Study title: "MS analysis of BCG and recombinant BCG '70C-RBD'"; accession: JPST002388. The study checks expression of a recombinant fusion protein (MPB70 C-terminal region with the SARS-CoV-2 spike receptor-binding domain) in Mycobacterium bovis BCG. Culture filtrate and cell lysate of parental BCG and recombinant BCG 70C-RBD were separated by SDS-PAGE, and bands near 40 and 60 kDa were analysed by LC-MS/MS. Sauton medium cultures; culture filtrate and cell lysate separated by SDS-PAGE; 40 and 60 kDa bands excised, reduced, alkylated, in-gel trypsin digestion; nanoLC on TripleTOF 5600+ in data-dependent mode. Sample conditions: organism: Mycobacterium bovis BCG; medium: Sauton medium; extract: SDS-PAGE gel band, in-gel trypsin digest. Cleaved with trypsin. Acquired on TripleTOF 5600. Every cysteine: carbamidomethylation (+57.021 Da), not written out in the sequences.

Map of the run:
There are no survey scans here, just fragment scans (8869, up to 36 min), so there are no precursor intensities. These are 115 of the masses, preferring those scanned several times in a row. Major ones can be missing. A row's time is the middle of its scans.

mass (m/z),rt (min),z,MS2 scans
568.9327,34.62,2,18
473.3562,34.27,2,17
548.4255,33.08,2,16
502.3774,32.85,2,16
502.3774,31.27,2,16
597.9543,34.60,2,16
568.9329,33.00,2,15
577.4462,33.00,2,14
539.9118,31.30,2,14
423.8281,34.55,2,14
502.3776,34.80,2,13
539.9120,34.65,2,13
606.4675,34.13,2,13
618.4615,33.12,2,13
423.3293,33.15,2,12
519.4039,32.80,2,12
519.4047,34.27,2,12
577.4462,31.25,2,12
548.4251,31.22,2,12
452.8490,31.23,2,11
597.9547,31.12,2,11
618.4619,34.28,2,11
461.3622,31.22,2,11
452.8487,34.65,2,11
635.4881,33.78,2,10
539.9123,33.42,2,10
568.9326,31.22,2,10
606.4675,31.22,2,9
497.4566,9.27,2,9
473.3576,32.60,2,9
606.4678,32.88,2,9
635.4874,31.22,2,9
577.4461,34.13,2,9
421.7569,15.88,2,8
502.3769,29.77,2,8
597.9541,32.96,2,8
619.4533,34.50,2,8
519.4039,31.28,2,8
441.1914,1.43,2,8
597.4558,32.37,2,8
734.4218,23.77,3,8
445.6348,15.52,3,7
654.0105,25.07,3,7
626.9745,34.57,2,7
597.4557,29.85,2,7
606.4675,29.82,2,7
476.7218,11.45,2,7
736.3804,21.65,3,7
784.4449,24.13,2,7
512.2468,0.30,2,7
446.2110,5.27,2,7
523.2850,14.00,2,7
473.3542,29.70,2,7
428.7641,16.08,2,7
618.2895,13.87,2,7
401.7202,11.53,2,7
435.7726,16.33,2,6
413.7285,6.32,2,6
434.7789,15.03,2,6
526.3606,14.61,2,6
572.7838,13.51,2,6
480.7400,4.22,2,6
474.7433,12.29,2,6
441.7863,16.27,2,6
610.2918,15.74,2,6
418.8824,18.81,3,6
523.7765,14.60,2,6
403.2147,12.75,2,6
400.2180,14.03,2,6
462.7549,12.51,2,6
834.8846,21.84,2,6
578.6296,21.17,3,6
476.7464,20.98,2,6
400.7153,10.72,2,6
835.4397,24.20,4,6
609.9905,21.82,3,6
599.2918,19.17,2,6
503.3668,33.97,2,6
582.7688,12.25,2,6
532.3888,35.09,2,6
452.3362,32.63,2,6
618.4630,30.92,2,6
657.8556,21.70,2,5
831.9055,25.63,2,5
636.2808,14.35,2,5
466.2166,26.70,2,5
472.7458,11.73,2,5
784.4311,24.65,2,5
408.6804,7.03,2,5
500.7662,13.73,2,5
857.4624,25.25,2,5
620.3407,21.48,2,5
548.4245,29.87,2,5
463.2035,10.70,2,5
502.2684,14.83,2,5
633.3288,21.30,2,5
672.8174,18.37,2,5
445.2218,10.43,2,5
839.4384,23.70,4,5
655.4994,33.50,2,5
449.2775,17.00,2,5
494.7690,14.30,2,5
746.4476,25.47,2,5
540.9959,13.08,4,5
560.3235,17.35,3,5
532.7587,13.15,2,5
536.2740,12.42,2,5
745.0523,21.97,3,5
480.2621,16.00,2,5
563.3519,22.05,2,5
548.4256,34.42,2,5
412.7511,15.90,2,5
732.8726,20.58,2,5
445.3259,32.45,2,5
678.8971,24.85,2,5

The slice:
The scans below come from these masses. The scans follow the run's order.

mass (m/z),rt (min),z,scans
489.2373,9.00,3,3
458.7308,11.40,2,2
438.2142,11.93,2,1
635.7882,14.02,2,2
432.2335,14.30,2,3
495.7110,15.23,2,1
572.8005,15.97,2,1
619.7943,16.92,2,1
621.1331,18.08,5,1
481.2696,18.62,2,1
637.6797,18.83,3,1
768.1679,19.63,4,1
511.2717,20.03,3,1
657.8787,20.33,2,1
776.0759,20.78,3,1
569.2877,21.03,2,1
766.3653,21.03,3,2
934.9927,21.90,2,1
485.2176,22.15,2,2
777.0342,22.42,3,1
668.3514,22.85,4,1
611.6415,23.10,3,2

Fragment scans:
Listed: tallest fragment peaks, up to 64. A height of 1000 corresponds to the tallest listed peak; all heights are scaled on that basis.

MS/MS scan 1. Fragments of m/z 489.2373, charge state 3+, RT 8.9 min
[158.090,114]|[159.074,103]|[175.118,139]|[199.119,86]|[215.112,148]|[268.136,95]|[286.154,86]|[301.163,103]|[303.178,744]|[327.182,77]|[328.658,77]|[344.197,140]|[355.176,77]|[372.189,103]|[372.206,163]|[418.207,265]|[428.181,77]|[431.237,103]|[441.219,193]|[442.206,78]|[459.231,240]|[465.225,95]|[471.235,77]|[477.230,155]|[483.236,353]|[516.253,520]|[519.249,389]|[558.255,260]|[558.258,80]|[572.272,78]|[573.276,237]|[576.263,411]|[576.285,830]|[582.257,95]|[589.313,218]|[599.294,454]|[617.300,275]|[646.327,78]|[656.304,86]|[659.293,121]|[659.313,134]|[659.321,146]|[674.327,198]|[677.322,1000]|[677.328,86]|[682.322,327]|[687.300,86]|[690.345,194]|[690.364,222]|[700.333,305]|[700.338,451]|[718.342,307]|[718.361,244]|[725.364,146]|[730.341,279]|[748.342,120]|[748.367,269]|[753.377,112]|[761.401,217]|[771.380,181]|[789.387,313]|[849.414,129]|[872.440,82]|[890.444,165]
Peptide: RSGASGTTATGTDAGR
Reliability: 0.99
Other possibilities: nothing close
Identified fragments: 175.118 (y1); 303.178 (y3); 418.207 (y4); 519.249 (y5); 576.263 (y6); 677.322 (y7); 748.367 (y8); 849.414 (y9); 301.163 (b3); 372.206 (b4); 459.231 (b5); 516.253 (b6); 617.300 (b7); 718.342 (b8); 789.387 (b9); 890.444 (b10); 582.257 (b13²⁺); 158.090 (y1-NH3); 215.112 (y2-NH3); 286.154 (y3-NH3); 558.258 (y6-H2O); 659.313 (y7-H2O); 730.341 (y8-H2O); 355.176 (b4-NH3); 441.219 (b5-H2O); 442.206 (b5-NH3); 599.294 (b7-H2O); 700.338 (b8-H2O); 771.380 (b9-H2O); 465.225 (b11-H2O²⁺); 431.237 (a5); 483.236 (p-H2O³⁺)

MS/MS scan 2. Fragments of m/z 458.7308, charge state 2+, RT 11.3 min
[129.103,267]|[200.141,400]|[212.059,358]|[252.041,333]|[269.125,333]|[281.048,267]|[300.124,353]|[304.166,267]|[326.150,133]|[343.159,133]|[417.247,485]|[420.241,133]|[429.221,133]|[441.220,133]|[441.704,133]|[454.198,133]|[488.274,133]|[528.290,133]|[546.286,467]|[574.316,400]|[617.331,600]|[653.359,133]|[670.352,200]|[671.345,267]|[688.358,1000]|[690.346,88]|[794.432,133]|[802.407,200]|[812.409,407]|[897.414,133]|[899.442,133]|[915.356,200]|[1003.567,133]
Peptide: NNAAEIER
Reliability: 0.90
Other possibilities: nothing close
Identified fragments: 304.166 (y2); 417.247 (y3); 546.286 (y4); 617.331 (y5); 688.358 (y6); 802.407 (y7); 300.124 (b3); 670.352 (y6-H2O); 671.345 (y6-NH3)

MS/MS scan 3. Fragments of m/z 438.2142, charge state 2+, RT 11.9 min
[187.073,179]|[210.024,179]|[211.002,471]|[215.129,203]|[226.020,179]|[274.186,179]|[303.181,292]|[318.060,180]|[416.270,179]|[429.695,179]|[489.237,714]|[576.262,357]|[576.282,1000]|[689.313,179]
Peptide: DALSGEGAR
Reliability: 0.99
Other possibilities: nothing close
Identified fragments: 303.181 (y3); 489.237 (y5); 576.282 (y6); 187.073 (b2); 429.695 (p-NH3²⁺)

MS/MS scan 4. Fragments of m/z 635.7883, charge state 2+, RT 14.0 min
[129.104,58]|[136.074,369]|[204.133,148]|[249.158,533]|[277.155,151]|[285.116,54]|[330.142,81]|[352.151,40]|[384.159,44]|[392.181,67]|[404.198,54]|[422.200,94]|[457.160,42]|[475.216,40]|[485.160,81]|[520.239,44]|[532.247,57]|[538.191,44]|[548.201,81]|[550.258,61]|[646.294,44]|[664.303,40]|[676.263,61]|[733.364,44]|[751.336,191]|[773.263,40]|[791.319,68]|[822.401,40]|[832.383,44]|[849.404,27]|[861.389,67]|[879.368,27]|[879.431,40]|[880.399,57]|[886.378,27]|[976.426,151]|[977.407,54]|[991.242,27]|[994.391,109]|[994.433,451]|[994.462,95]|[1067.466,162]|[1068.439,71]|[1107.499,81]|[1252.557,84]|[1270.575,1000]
Peptide: YLDGASNGAW(+31.99)GK
Reliability: 0.90
Other possibilities: nothing close
Identified fragments: 204.133 (y2); 422.200 (y3); 550.258 (y5); 664.303 (y6); 751.336 (y7); 994.433 (y10); 1107.499 (y11); 277.155 (b2); 392.181 (b3); 520.239 (b5); 861.389 (y9-H2O); 976.426 (y10-H2O); 977.407 (y10-NH3); 249.158 (a2); 1270.575 (p); 330.142 (internal-GASN); 136.074 (imm. Y)

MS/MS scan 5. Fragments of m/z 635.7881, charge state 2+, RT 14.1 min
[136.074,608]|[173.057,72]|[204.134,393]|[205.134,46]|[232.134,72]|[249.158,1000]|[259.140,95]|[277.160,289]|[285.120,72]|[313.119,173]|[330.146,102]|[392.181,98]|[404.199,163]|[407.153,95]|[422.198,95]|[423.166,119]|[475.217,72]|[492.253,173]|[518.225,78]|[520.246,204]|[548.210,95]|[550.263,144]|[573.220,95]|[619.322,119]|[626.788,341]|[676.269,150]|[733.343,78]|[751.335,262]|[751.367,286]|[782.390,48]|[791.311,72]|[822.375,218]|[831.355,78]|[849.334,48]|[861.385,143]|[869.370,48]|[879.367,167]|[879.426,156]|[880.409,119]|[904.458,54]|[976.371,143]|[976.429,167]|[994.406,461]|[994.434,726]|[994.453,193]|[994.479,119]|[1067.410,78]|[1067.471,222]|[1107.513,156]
Same precursor as scan 4 and at about the same time. Shared peaks include scan 4's b3, b5, y2, y3, y5, y7, y10 and y11.
Peptide: YLDGASNGAW(+31.99)GK
Reliability: 0.90
Other possibilities: nothing close
Identified fragments: 204.134 (y2); 422.198 (y3); 550.263 (y5); 751.335 (y7); 822.375 (y8); 994.434 (y10); 1107.513 (y11); 392.181 (b3); 520.246 (b5); 861.385 (y9-H2O); 976.429 (y10-H2O); 259.140 (b2-H2O); 831.355 (b9-H2O); 249.158 (a2); 626.788 (p-H2O²⁺); 173.057 (internal-DG); 136.074 (imm. Y)

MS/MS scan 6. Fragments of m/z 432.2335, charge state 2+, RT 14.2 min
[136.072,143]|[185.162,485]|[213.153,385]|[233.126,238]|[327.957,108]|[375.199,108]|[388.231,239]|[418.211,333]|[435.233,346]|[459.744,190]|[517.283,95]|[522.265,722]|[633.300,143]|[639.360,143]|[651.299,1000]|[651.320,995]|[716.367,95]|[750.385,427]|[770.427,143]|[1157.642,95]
Peptide: LVESPYR
Reliability: 0.99
Other possibilities: nothing close
Identified fragments: 435.233 (y3); 522.265 (y4); 651.320 (y5); 750.385 (y6); 418.211 (y3-NH3); 633.300 (y5-H2O); 185.162 (a2)

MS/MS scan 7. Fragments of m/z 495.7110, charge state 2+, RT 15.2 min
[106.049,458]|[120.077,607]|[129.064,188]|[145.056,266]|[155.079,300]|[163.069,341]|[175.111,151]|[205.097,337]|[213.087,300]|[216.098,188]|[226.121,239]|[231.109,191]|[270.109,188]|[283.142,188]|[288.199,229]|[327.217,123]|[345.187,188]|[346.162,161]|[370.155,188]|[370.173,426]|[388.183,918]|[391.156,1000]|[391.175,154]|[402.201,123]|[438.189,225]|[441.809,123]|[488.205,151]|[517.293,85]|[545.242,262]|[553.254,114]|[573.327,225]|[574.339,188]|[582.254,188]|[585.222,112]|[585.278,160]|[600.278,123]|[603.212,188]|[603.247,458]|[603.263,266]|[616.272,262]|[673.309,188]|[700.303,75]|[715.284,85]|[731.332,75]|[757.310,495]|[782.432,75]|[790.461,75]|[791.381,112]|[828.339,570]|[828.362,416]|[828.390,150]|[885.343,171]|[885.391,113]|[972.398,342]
Peptide: FGADPDPGAGS
Reliability: 0.99
Other possibilities: nothing close
Identified fragments: 106.049 (y1); 163.069 (y2); 388.183 (y5); 715.284 (y8); 205.097 (b2); 391.156 (b4); 488.205 (b5); 603.247 (b6); 700.303 (b7); 757.310 (b8); 828.362 (b9); 885.391 (b10); 216.098 (y3-H2O); 370.173 (y5-H2O); 582.254 (y7-H2O); 585.222 (b6-H2O); 129.064 (internal-GA); 155.079 (internal-PG); 213.087 (internal-DP); 270.109 (internal-DPG)

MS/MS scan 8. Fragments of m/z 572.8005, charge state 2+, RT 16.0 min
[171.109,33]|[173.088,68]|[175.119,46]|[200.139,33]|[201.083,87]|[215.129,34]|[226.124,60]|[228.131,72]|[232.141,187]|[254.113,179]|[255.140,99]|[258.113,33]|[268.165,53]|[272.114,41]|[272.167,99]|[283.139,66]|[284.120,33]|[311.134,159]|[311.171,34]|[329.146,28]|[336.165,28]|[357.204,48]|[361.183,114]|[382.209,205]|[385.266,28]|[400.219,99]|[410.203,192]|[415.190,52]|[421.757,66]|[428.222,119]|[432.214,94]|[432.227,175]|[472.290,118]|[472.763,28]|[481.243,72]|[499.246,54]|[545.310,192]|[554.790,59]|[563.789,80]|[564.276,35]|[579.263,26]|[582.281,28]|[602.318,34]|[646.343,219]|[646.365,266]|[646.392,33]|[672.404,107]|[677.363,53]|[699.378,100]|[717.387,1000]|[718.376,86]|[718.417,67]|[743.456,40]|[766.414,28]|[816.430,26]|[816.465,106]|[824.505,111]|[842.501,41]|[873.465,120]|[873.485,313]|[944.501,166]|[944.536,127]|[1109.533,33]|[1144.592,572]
Peptide: EAAGVATLAEGR
Reliability: 0.99
Other possibilities: nothing close
Identified fragments: 175.119 (y1); 232.141 (y2); 361.183 (y3); 432.227 (y4); 545.310 (y5); 646.343 (y6); 717.387 (y7); 816.465 (y8); 873.485 (y9); 944.501 (y10); 472.763 (y10²⁺); 329.146 (b4); 428.222 (b5); 499.246 (b6); 415.190 (y4-NH3); 699.378 (y7-H2O); 400.219 (y8-NH3²⁺); 254.113 (b3-H2O); 311.134 (b4-H2O); 410.203 (b5-H2O); 481.243 (b6-H2O); 582.281 (b7-H2O); 766.414 (b9-H2O); 563.789 (p-H2O²⁺); 1144.592 (p)

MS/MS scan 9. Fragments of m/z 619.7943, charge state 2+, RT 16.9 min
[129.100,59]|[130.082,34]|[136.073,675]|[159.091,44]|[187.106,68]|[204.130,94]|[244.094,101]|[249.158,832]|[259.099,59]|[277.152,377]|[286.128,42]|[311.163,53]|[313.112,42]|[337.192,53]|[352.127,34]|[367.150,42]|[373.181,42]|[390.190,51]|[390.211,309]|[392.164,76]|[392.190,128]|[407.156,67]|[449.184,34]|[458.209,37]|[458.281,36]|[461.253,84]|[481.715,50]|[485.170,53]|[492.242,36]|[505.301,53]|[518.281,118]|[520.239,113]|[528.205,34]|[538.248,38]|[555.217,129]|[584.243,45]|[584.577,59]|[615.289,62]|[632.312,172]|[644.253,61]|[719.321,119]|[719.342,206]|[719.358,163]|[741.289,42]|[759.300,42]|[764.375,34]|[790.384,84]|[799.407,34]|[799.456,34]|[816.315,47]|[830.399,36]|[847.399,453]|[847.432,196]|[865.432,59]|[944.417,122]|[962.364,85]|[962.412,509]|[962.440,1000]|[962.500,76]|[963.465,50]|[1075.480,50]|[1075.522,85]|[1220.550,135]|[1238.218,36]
Relative to scan 5, the neutral mass is about 31.99 Da lighter. The peaks in common include scan 5's b5 and y2. Shifted by that mass: scan 5's y3 to 390.211, y5 to 518.281, y7 to 719.342, y8 to 790.384, y10 to 962.440.
Peptide: YLDGASNGAWGK
Reliability: 0.99
Other possibilities: nothing close
Identified fragments: 204.130 (y2); 390.211 (y3); 461.253 (y4); 518.281 (y5); 632.312 (y6); 719.342 (y7); 790.384 (y8); 847.399 (y9); 962.440 (y10); 481.715 (y10²⁺); 1075.522 (y11); 277.152 (b2); 520.239 (b5); 129.100 (y1-H2O); 187.106 (y2-NH3); 373.181 (y3-NH3); 615.289 (y6-NH3); 944.417 (y10-H2O); 249.158 (a2); 492.242 (a5); 244.094 (internal-DGA); 136.073 (imm. Y); 159.091 (imm. W)

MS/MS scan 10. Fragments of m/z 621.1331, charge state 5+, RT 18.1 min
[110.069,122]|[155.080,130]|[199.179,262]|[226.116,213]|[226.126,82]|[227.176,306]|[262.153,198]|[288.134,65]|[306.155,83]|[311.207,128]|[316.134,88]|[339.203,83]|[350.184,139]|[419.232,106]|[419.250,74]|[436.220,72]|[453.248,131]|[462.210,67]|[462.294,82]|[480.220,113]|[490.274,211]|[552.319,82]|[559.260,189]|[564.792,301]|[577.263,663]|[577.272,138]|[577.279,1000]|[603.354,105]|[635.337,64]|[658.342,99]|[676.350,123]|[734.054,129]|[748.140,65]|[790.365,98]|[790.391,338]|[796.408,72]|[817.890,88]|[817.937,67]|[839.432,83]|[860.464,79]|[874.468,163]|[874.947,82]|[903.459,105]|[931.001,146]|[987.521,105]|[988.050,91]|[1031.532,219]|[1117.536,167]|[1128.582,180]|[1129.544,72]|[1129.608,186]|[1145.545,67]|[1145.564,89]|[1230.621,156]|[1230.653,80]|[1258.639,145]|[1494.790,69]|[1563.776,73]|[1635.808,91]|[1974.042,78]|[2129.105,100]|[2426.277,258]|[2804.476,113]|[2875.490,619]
Peptide: ILAPAHLPQEQSQRPGHIPGAINVPW(+31.99)SR
Reliability: 0.90
Other possibilities: nothing close
Identified fragments: 262.153 (y2); 480.220 (y3); 577.272 (y4); 676.350 (y5); 790.391 (y6); 903.459 (y7); 1031.532 (y9); 1128.582 (y10); 564.792 (y10²⁺); 635.337 (y17³⁺); 2804.476 (y25); 2875.490 (y26); 1494.790 (y27²⁺); 227.176 (b2); 603.354 (b6); 931.001 (b17²⁺); 1974.042 (b18); 987.521 (b18²⁺); 2426.277 (b23); 462.210 (y3-H2O); 559.260 (y4-H2O); 658.342 (y5-H2O); 199.179 (a2); 155.080 (internal-PG); 306.155 (internal-PAH); 339.203 (internal-LPQ); 453.248 (internal-PGAIN); 552.319 (internal-PGAINV); 110.069 (imm. H)

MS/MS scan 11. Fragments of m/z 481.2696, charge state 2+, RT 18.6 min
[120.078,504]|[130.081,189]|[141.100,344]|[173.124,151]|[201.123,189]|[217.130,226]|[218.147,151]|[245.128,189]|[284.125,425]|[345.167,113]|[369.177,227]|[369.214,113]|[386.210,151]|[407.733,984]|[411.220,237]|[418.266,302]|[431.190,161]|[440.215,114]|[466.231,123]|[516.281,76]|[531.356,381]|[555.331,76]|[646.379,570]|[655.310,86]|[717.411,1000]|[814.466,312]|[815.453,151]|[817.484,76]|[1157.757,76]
Peptide: FPADISLAK
Reliability: 0.99
Other possibilities: nothing close
Identified fragments: 218.147 (y2); 418.266 (y4); 531.356 (y5); 646.379 (y6); 717.411 (y7); 814.466 (y8); 407.733 (y8²⁺); 245.128 (b2); 431.190 (b4); 201.123 (y2-NH3); 217.130 (a2); 284.125 (internal-PAD); 120.078 (imm. F)

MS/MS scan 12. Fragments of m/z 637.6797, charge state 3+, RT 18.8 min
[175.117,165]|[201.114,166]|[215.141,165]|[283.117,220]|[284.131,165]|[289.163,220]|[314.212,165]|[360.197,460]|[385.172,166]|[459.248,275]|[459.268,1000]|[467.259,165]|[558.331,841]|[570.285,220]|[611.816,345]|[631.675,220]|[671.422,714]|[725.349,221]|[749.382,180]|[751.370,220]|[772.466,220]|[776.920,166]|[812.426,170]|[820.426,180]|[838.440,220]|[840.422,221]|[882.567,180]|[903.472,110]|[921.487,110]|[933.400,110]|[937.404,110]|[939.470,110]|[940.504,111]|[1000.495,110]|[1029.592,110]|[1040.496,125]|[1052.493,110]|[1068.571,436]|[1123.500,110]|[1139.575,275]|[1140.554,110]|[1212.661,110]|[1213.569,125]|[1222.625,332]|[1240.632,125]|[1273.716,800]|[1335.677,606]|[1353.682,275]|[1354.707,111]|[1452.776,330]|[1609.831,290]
Peptide: VAGDRPELTEATIVVAGGR
Reliability: 0.99
Other possibilities: nothing close
Identified fragments: 175.117 (y1); 289.163 (y3); 360.197 (y4); 459.268 (y5); 558.331 (y6); 671.422 (y7); 772.466 (y8); 725.349 (b7); 838.440 (b8); 1139.575 (b11); 570.285 (b11²⁺); 1240.632 (b12); 1353.682 (b13); 1452.776 (b14); 820.426 (b8-H2O); 921.487 (b9-H2O); 1222.625 (b12-H2O); 611.816 (b12-H2O²⁺); 1335.677 (b13-H2O); 631.675 (p-H2O³⁺)

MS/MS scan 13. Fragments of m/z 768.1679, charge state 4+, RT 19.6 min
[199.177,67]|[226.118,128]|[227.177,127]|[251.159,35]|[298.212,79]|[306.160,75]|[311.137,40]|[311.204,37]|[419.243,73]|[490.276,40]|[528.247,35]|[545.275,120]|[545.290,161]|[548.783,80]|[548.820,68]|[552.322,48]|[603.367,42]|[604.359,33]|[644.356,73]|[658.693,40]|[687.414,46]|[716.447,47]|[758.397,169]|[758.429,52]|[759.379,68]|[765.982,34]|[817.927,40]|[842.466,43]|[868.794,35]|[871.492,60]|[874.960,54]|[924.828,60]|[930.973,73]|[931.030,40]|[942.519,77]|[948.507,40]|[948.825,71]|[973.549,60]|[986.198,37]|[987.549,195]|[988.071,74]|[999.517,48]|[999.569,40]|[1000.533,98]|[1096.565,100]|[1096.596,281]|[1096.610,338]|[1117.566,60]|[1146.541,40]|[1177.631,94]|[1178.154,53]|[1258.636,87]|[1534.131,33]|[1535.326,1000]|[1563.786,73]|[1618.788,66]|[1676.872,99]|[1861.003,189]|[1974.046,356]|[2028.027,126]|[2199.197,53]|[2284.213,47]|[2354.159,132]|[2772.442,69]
Compared with scan 10, the neutral mass is about 31.99 Da lighter. Recurring here: scan 10's b2, b6 and b18. Moved by the same mass: that scan's y4 to 545.290, y5 to 644.356, y6 to 758.397, y7 to 871.492, y10 to 1096.596.
Peptide: ILAPAHLPQEQSQRPGHIPGAINVPWSR
Reliability: 0.99
Other possibilities: nothing close
Identified fragments: 545.290 (y4); 644.356 (y5); 758.397 (y6); 871.492 (y7); 942.519 (y8); 1096.596 (y10); 1000.533 (y18²⁺); 1177.631 (y21²⁺); 868.794 (y23³⁺); 2772.442 (y25); 924.828 (y25³⁺); 948.507 (y26³⁺); 986.198 (y27³⁺); 227.177 (b2); 298.212 (b3); 603.367 (b6); 716.447 (b7); 1861.003 (b17); 1974.046 (b18); 987.549 (b18²⁺); 658.693 (b18³⁺); 2199.197 (b21); 842.466 (b24³⁺); 199.177 (a2); 226.118 (internal-PQ); 306.160 (internal-PAH); 419.243 (internal-PAHL)

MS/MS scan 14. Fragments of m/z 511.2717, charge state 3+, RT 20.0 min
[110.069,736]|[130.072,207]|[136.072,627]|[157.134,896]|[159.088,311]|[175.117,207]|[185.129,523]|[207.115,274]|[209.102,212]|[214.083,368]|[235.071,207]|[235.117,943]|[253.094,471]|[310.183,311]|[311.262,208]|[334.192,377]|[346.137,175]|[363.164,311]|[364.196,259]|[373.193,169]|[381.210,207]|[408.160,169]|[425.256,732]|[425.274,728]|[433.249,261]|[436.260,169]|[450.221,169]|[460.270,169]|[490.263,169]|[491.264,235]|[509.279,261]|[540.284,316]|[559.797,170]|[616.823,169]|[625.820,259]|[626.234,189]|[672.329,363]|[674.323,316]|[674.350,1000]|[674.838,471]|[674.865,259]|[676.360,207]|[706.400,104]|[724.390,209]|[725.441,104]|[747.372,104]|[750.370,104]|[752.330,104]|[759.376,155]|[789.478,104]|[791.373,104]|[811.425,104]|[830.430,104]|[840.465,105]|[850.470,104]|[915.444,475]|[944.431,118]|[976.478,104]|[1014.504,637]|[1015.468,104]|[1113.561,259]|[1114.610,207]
Peptide: AIPHVVGWYQAYK
Reliability: 0.98
Other possibilities: nothing close
Identified fragments: 381.210 (y3); 509.279 (y4); 672.329 (y5); 915.444 (y7); 1014.504 (y8); 1113.561 (y9); 625.820 (y10²⁺); 674.350 (y11²⁺); 185.129 (b2); 491.264 (y4-H2O); 157.134 (a2); 363.164 (internal-YQA); 676.360 (internal-PHVVGW); 110.069 (imm. H)

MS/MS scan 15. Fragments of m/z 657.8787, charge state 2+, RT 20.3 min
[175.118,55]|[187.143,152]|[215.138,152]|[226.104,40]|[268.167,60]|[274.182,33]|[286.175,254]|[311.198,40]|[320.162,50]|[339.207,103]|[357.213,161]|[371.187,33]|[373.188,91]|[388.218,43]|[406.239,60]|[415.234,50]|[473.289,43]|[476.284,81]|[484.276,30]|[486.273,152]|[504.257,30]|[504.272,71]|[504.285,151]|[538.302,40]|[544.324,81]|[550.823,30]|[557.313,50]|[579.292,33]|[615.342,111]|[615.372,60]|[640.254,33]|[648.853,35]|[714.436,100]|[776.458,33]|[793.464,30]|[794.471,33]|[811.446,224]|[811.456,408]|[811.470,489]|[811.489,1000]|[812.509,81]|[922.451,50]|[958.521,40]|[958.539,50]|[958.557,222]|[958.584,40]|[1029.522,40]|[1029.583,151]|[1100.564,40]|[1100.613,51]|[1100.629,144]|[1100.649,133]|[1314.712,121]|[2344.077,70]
Peptide: TLAAFPVAAAQVR
Reliability: 0.99
Other possibilities: nothing close
Identified fragments: 175.118 (y1); 274.182 (y2); 473.289 (y4); 544.324 (y5); 714.436 (y7); 811.470 (y8); 406.239 (y8²⁺); 958.539 (y9); 1029.583 (y10); 1100.629 (y11); 550.823 (y11²⁺); 215.138 (b2); 286.175 (b3); 357.213 (b4); 504.285 (b5); 268.167 (b3-H2O); 339.207 (b4-H2O); 486.273 (b5-H2O); 187.143 (a2); 476.284 (a5); 415.234 (internal-AFPV); 538.302 (internal-PVAAAQ)

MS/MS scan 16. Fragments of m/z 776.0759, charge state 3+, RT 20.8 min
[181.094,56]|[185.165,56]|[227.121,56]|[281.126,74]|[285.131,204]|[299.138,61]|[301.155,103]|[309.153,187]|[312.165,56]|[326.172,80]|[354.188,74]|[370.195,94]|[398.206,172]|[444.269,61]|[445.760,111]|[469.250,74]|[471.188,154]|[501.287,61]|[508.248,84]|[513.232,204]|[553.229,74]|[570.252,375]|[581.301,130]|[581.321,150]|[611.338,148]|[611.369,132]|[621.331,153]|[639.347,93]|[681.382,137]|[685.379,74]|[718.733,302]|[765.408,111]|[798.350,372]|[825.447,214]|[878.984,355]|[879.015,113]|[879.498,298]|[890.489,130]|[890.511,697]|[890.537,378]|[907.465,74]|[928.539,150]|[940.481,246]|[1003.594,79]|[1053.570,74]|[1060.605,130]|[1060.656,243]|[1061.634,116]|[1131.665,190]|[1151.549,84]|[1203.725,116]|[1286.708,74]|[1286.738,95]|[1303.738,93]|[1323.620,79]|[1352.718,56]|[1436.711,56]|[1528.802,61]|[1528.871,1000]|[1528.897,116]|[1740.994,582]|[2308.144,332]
Peptide: GDPSNVDIPGATAAGIPVLHTPAR
Reliability: 0.90
Other possibilities: nothing close
Identified fragments: 581.321 (y5); 890.511 (y8); 445.760 (y8²⁺); 1003.594 (y9); 1060.605 (y10); 1131.665 (y11); 1303.738 (y13); 1528.871 (y16); 878.984 (y18²⁺); 928.539 (y19²⁺); 718.733 (y22³⁺); 471.188 (b5); 570.252 (b6); 798.350 (b8); 1323.620 (b15); 1436.711 (b16); 1286.708 (y13-NH3); 553.229 (b6-NH3); 281.126 (internal-PSN-H2O); 299.138 (internal-PSN); 326.172 (internal-DIP); 398.206 (internal-PSNV); 513.232 (internal-PSNVD)

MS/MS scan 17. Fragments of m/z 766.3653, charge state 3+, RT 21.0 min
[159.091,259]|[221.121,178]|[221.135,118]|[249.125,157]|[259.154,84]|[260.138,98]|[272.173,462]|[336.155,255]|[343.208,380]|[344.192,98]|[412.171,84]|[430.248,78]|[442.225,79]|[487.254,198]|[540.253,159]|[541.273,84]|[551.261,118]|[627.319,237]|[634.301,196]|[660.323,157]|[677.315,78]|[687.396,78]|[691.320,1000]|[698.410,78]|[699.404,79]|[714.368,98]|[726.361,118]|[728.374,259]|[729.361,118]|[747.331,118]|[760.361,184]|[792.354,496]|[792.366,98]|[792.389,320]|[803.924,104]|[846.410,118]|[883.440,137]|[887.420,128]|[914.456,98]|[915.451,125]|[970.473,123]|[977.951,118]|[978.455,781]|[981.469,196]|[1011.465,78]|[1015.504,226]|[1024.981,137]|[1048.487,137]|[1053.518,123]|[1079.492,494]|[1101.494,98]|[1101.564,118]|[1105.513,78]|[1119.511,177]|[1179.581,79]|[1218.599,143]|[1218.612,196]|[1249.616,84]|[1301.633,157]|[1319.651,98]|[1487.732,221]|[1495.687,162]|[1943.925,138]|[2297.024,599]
Peptide: TFSPGEQVTTAVTWTGM(+15.99)GSAPR
Reliability: 0.99
Other possibilities: nothing close
Identified fragments: 272.173 (y2); 343.208 (y3); 430.248 (y4); 487.254 (y5); 634.301 (y6); 691.320 (y7); 792.366 (y8); 978.455 (y9); 1079.492 (y10); 540.253 (y10²⁺); 1249.616 (y12); 726.361 (y14²⁺); 981.469 (y19²⁺); 1024.981 (y20²⁺); 249.125 (b2); 336.155 (b3); 747.331 (b7); 846.410 (b8); 1048.487 (b10); 1119.511 (b11); 1218.599 (b12); 1319.651 (b13); 627.319 (y7-CH4SO); 1943.925 (y19-H2O); 1301.633 (b13-H2O); 1487.732 (b14-H2O); 760.361 (p-H2O³⁺); 159.091 (imm. W)

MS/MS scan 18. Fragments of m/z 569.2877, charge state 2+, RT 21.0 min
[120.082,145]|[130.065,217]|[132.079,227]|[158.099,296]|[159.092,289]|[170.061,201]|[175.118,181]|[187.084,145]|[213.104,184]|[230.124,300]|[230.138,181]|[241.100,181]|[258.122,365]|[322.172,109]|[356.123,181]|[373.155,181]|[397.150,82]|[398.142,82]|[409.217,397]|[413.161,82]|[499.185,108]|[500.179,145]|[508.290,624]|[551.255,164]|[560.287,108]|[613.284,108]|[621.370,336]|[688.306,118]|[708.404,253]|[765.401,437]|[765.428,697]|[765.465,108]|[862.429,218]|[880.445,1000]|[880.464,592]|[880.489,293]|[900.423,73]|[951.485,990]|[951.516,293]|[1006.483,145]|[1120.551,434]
Peptide: WADGSIVSFR
Reliability: 0.99
Other possibilities: nothing close
Identified fragments: 175.118 (y1); 409.217 (y3); 508.290 (y4); 621.370 (y5); 708.404 (y6); 765.428 (y7); 880.445 (y8); 951.485 (y9); 258.122 (b2); 373.155 (b3); 862.429 (y8-H2O); 499.185 (b5-H2O); 560.287 (p-H2O²⁺); 120.082 (imm. F); 159.092 (imm. W)

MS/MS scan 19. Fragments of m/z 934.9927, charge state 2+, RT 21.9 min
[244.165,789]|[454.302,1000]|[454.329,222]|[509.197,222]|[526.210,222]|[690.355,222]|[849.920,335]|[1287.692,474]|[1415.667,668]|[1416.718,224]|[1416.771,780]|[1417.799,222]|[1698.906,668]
Peptide: IGPGQEGLDQYGSIPLPK
Reliability: 0.60
Other possibilities: nothing close
Identified fragments: 244.165 (y2); 454.302 (y4); 1287.692 (y12); 1416.718 (y13); 1415.667 (b14)

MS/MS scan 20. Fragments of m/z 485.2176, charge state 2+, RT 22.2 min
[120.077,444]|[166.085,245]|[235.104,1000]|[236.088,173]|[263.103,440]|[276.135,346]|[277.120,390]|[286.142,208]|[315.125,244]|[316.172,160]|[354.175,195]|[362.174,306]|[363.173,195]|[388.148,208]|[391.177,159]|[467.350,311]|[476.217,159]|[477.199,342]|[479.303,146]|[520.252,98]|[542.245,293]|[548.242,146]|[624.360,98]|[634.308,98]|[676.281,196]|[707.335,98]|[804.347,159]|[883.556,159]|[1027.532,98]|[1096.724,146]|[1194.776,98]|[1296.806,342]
Peptide: DFVDAQQF
Reliability: 0.99
Other possibilities: nothing close
Identified fragments: 166.085 (y1); 707.335 (y6); 263.103 (b2); 362.174 (b3); 477.199 (b4); 548.242 (b5); 676.281 (b6); 804.347 (b7); 276.135 (y2-H2O); 277.120 (y2-NH3); 235.104 (a2); 476.217 (p-H2O²⁺); 286.142 (internal-VDA)

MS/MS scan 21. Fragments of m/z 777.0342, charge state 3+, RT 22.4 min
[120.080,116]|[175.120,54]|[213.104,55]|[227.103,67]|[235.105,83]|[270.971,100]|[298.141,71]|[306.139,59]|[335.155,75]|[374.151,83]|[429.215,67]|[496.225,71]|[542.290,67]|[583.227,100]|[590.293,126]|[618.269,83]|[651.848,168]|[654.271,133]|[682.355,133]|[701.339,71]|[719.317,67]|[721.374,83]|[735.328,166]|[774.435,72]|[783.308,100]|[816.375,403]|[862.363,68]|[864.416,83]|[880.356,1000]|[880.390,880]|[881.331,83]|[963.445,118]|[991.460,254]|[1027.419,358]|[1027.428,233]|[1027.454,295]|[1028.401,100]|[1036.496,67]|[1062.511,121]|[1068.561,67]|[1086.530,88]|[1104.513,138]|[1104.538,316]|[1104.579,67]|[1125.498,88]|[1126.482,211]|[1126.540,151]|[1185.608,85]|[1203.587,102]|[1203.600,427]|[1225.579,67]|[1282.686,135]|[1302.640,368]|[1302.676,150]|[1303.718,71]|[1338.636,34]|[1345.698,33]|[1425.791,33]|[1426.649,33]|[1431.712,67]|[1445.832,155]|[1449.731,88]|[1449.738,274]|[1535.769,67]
Peptide: YAGEAATAGAQLVVFPEATM(+15.99)CR
Reliability: 0.99
Other possibilities: nothing close
Identified fragments: 175.120 (y1); 335.155 (y2); 583.227 (y4); 654.271 (y5); 783.308 (y6); 880.356 (y7); 1027.428 (y8); 1126.482 (y9); 1225.579 (y10); 1338.636 (y11); 235.105 (b2); 735.328 (b8); 991.460 (b11); 1104.538 (b12); 1203.600 (b13); 1302.676 (b14); 1449.738 (b15); 719.317 (y6-CH4SO); 862.363 (y7-H2O); 1086.530 (b12-H2O); 1185.608 (b13-H2O); 1431.712 (b15-H2O); 227.103 (internal-PE); 298.141 (internal-PEA); 120.080 (imm. F)

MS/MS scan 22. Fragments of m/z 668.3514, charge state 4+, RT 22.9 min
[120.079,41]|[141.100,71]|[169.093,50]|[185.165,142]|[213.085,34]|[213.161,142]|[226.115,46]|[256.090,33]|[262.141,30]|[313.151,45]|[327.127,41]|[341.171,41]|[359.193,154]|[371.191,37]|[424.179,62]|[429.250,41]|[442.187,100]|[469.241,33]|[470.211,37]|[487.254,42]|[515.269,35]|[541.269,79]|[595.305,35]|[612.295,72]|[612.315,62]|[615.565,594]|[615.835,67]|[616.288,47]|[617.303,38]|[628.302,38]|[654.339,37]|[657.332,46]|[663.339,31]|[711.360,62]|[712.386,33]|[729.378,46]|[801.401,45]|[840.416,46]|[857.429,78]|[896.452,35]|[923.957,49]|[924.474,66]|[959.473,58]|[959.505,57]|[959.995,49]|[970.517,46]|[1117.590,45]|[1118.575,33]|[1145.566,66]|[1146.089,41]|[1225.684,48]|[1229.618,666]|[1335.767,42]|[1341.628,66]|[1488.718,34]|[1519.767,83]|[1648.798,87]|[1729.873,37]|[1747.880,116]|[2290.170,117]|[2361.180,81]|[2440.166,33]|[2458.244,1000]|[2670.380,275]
Peptide: VLPAGSEVAVVEHAGHFLQLEQPDK
Reliability: 0.99
Other possibilities: nothing close
Identified fragments: 262.141 (y2); 359.193 (y3); 487.254 (y4); 616.288 (y5); 729.378 (y6); 857.429 (y7); 970.517 (y8); 1117.590 (y9); 1519.767 (y13); 1648.798 (y14); 1747.880 (y15); 959.505 (y17²⁺); 2290.170 (y21); 1145.566 (y21²⁺); 2361.180 (y22); 2458.244 (y23); 1229.618 (y23²⁺); 213.161 (b2); 654.339 (b7); 469.241 (y4-H2O); 711.360 (y6-H2O); 840.416 (y7-NH3); 1729.873 (y15-H2O); 185.165 (a2); 2670.380 (p); 313.151 (internal-PAGS); 371.191 (internal-QLE); 120.079 (imm. F)

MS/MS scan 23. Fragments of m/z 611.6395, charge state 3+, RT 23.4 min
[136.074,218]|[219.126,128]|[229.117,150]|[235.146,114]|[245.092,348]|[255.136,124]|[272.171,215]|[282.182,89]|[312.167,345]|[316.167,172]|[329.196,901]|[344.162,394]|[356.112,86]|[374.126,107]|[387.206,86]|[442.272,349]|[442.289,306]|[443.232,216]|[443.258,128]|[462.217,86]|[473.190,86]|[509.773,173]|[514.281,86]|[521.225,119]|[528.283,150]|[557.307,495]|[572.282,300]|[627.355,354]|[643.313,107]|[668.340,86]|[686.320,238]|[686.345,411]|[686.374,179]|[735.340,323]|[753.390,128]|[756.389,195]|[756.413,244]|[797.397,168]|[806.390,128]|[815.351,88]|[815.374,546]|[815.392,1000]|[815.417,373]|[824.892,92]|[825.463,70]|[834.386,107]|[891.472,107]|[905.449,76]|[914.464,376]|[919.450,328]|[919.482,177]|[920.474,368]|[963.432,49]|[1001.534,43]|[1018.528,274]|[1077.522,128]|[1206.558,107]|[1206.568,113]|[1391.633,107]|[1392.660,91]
Peptide: IAPM(+15.99)VVEYVEEDIGPR
Reliability: 0.99
Other possibilities: nothing close
Identified fragments: 272.171 (y2); 329.196 (y3); 442.272 (y4); 557.307 (y5); 686.345 (y6); 815.392 (y7); 914.464 (y8); 1077.522 (y9); 1206.568 (y10); 824.892 (y14²⁺); 282.182 (b3); 528.283 (b5); 627.355 (b6); 756.389 (b7); 919.450 (b8); 1018.528 (b9); 1391.633 (b12); 312.167 (y3-NH3); 668.340 (y6-H2O); 229.117 (internal-VE); 344.162 (internal-PM(+15.99)V); 443.232 (internal-PM(+15.99)VV); 473.190 (internal-VEED); 521.225 (internal-EYVE); 735.340 (internal-PM(+15.99)VVEY); 136.074 (imm. Y)

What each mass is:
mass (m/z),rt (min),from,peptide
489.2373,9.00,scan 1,RSGASGTTATGTDAGR
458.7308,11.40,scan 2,NNAAEIER
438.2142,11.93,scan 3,DALSGEGAR
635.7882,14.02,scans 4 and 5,YLDGASNGAW(+31.99)GK
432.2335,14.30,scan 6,LVESPYR
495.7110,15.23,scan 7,FGADPDPGAGS
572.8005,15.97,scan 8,EAAGVATLAEGR
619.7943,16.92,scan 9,YLDGASNGAWGK
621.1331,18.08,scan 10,ILAPAHLPQEQSQRPGHIPGAINVPW(+31.99)SR
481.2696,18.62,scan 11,FPADISLAK
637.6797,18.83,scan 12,VAGDRPELTEATIVVAGGR
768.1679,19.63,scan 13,ILAPAHLPQEQSQRPGHIPGAINVPWSR
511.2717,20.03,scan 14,AIPHVVGWYQAYK
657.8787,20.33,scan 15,TLAAFPVAAAQVR
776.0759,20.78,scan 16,GDPSNVDIPGATAAGIPVLHTPAR
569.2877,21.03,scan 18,WADGSIVSFR
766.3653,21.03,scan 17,TFSPGEQVTTAVTWTGM(+15.99)GSAPR
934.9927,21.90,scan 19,IGPGQEGLDQYGSIPLPK (uncertain)
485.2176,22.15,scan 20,DFVDAQQF
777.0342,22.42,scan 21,YAGEAATAGAQLVVFPEATM(+15.99)CR
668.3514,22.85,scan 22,VLPAGSEVAVVEHAGHFLQLEQPDK
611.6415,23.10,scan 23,IAPM(+15.99)VVEYVEEDIGPR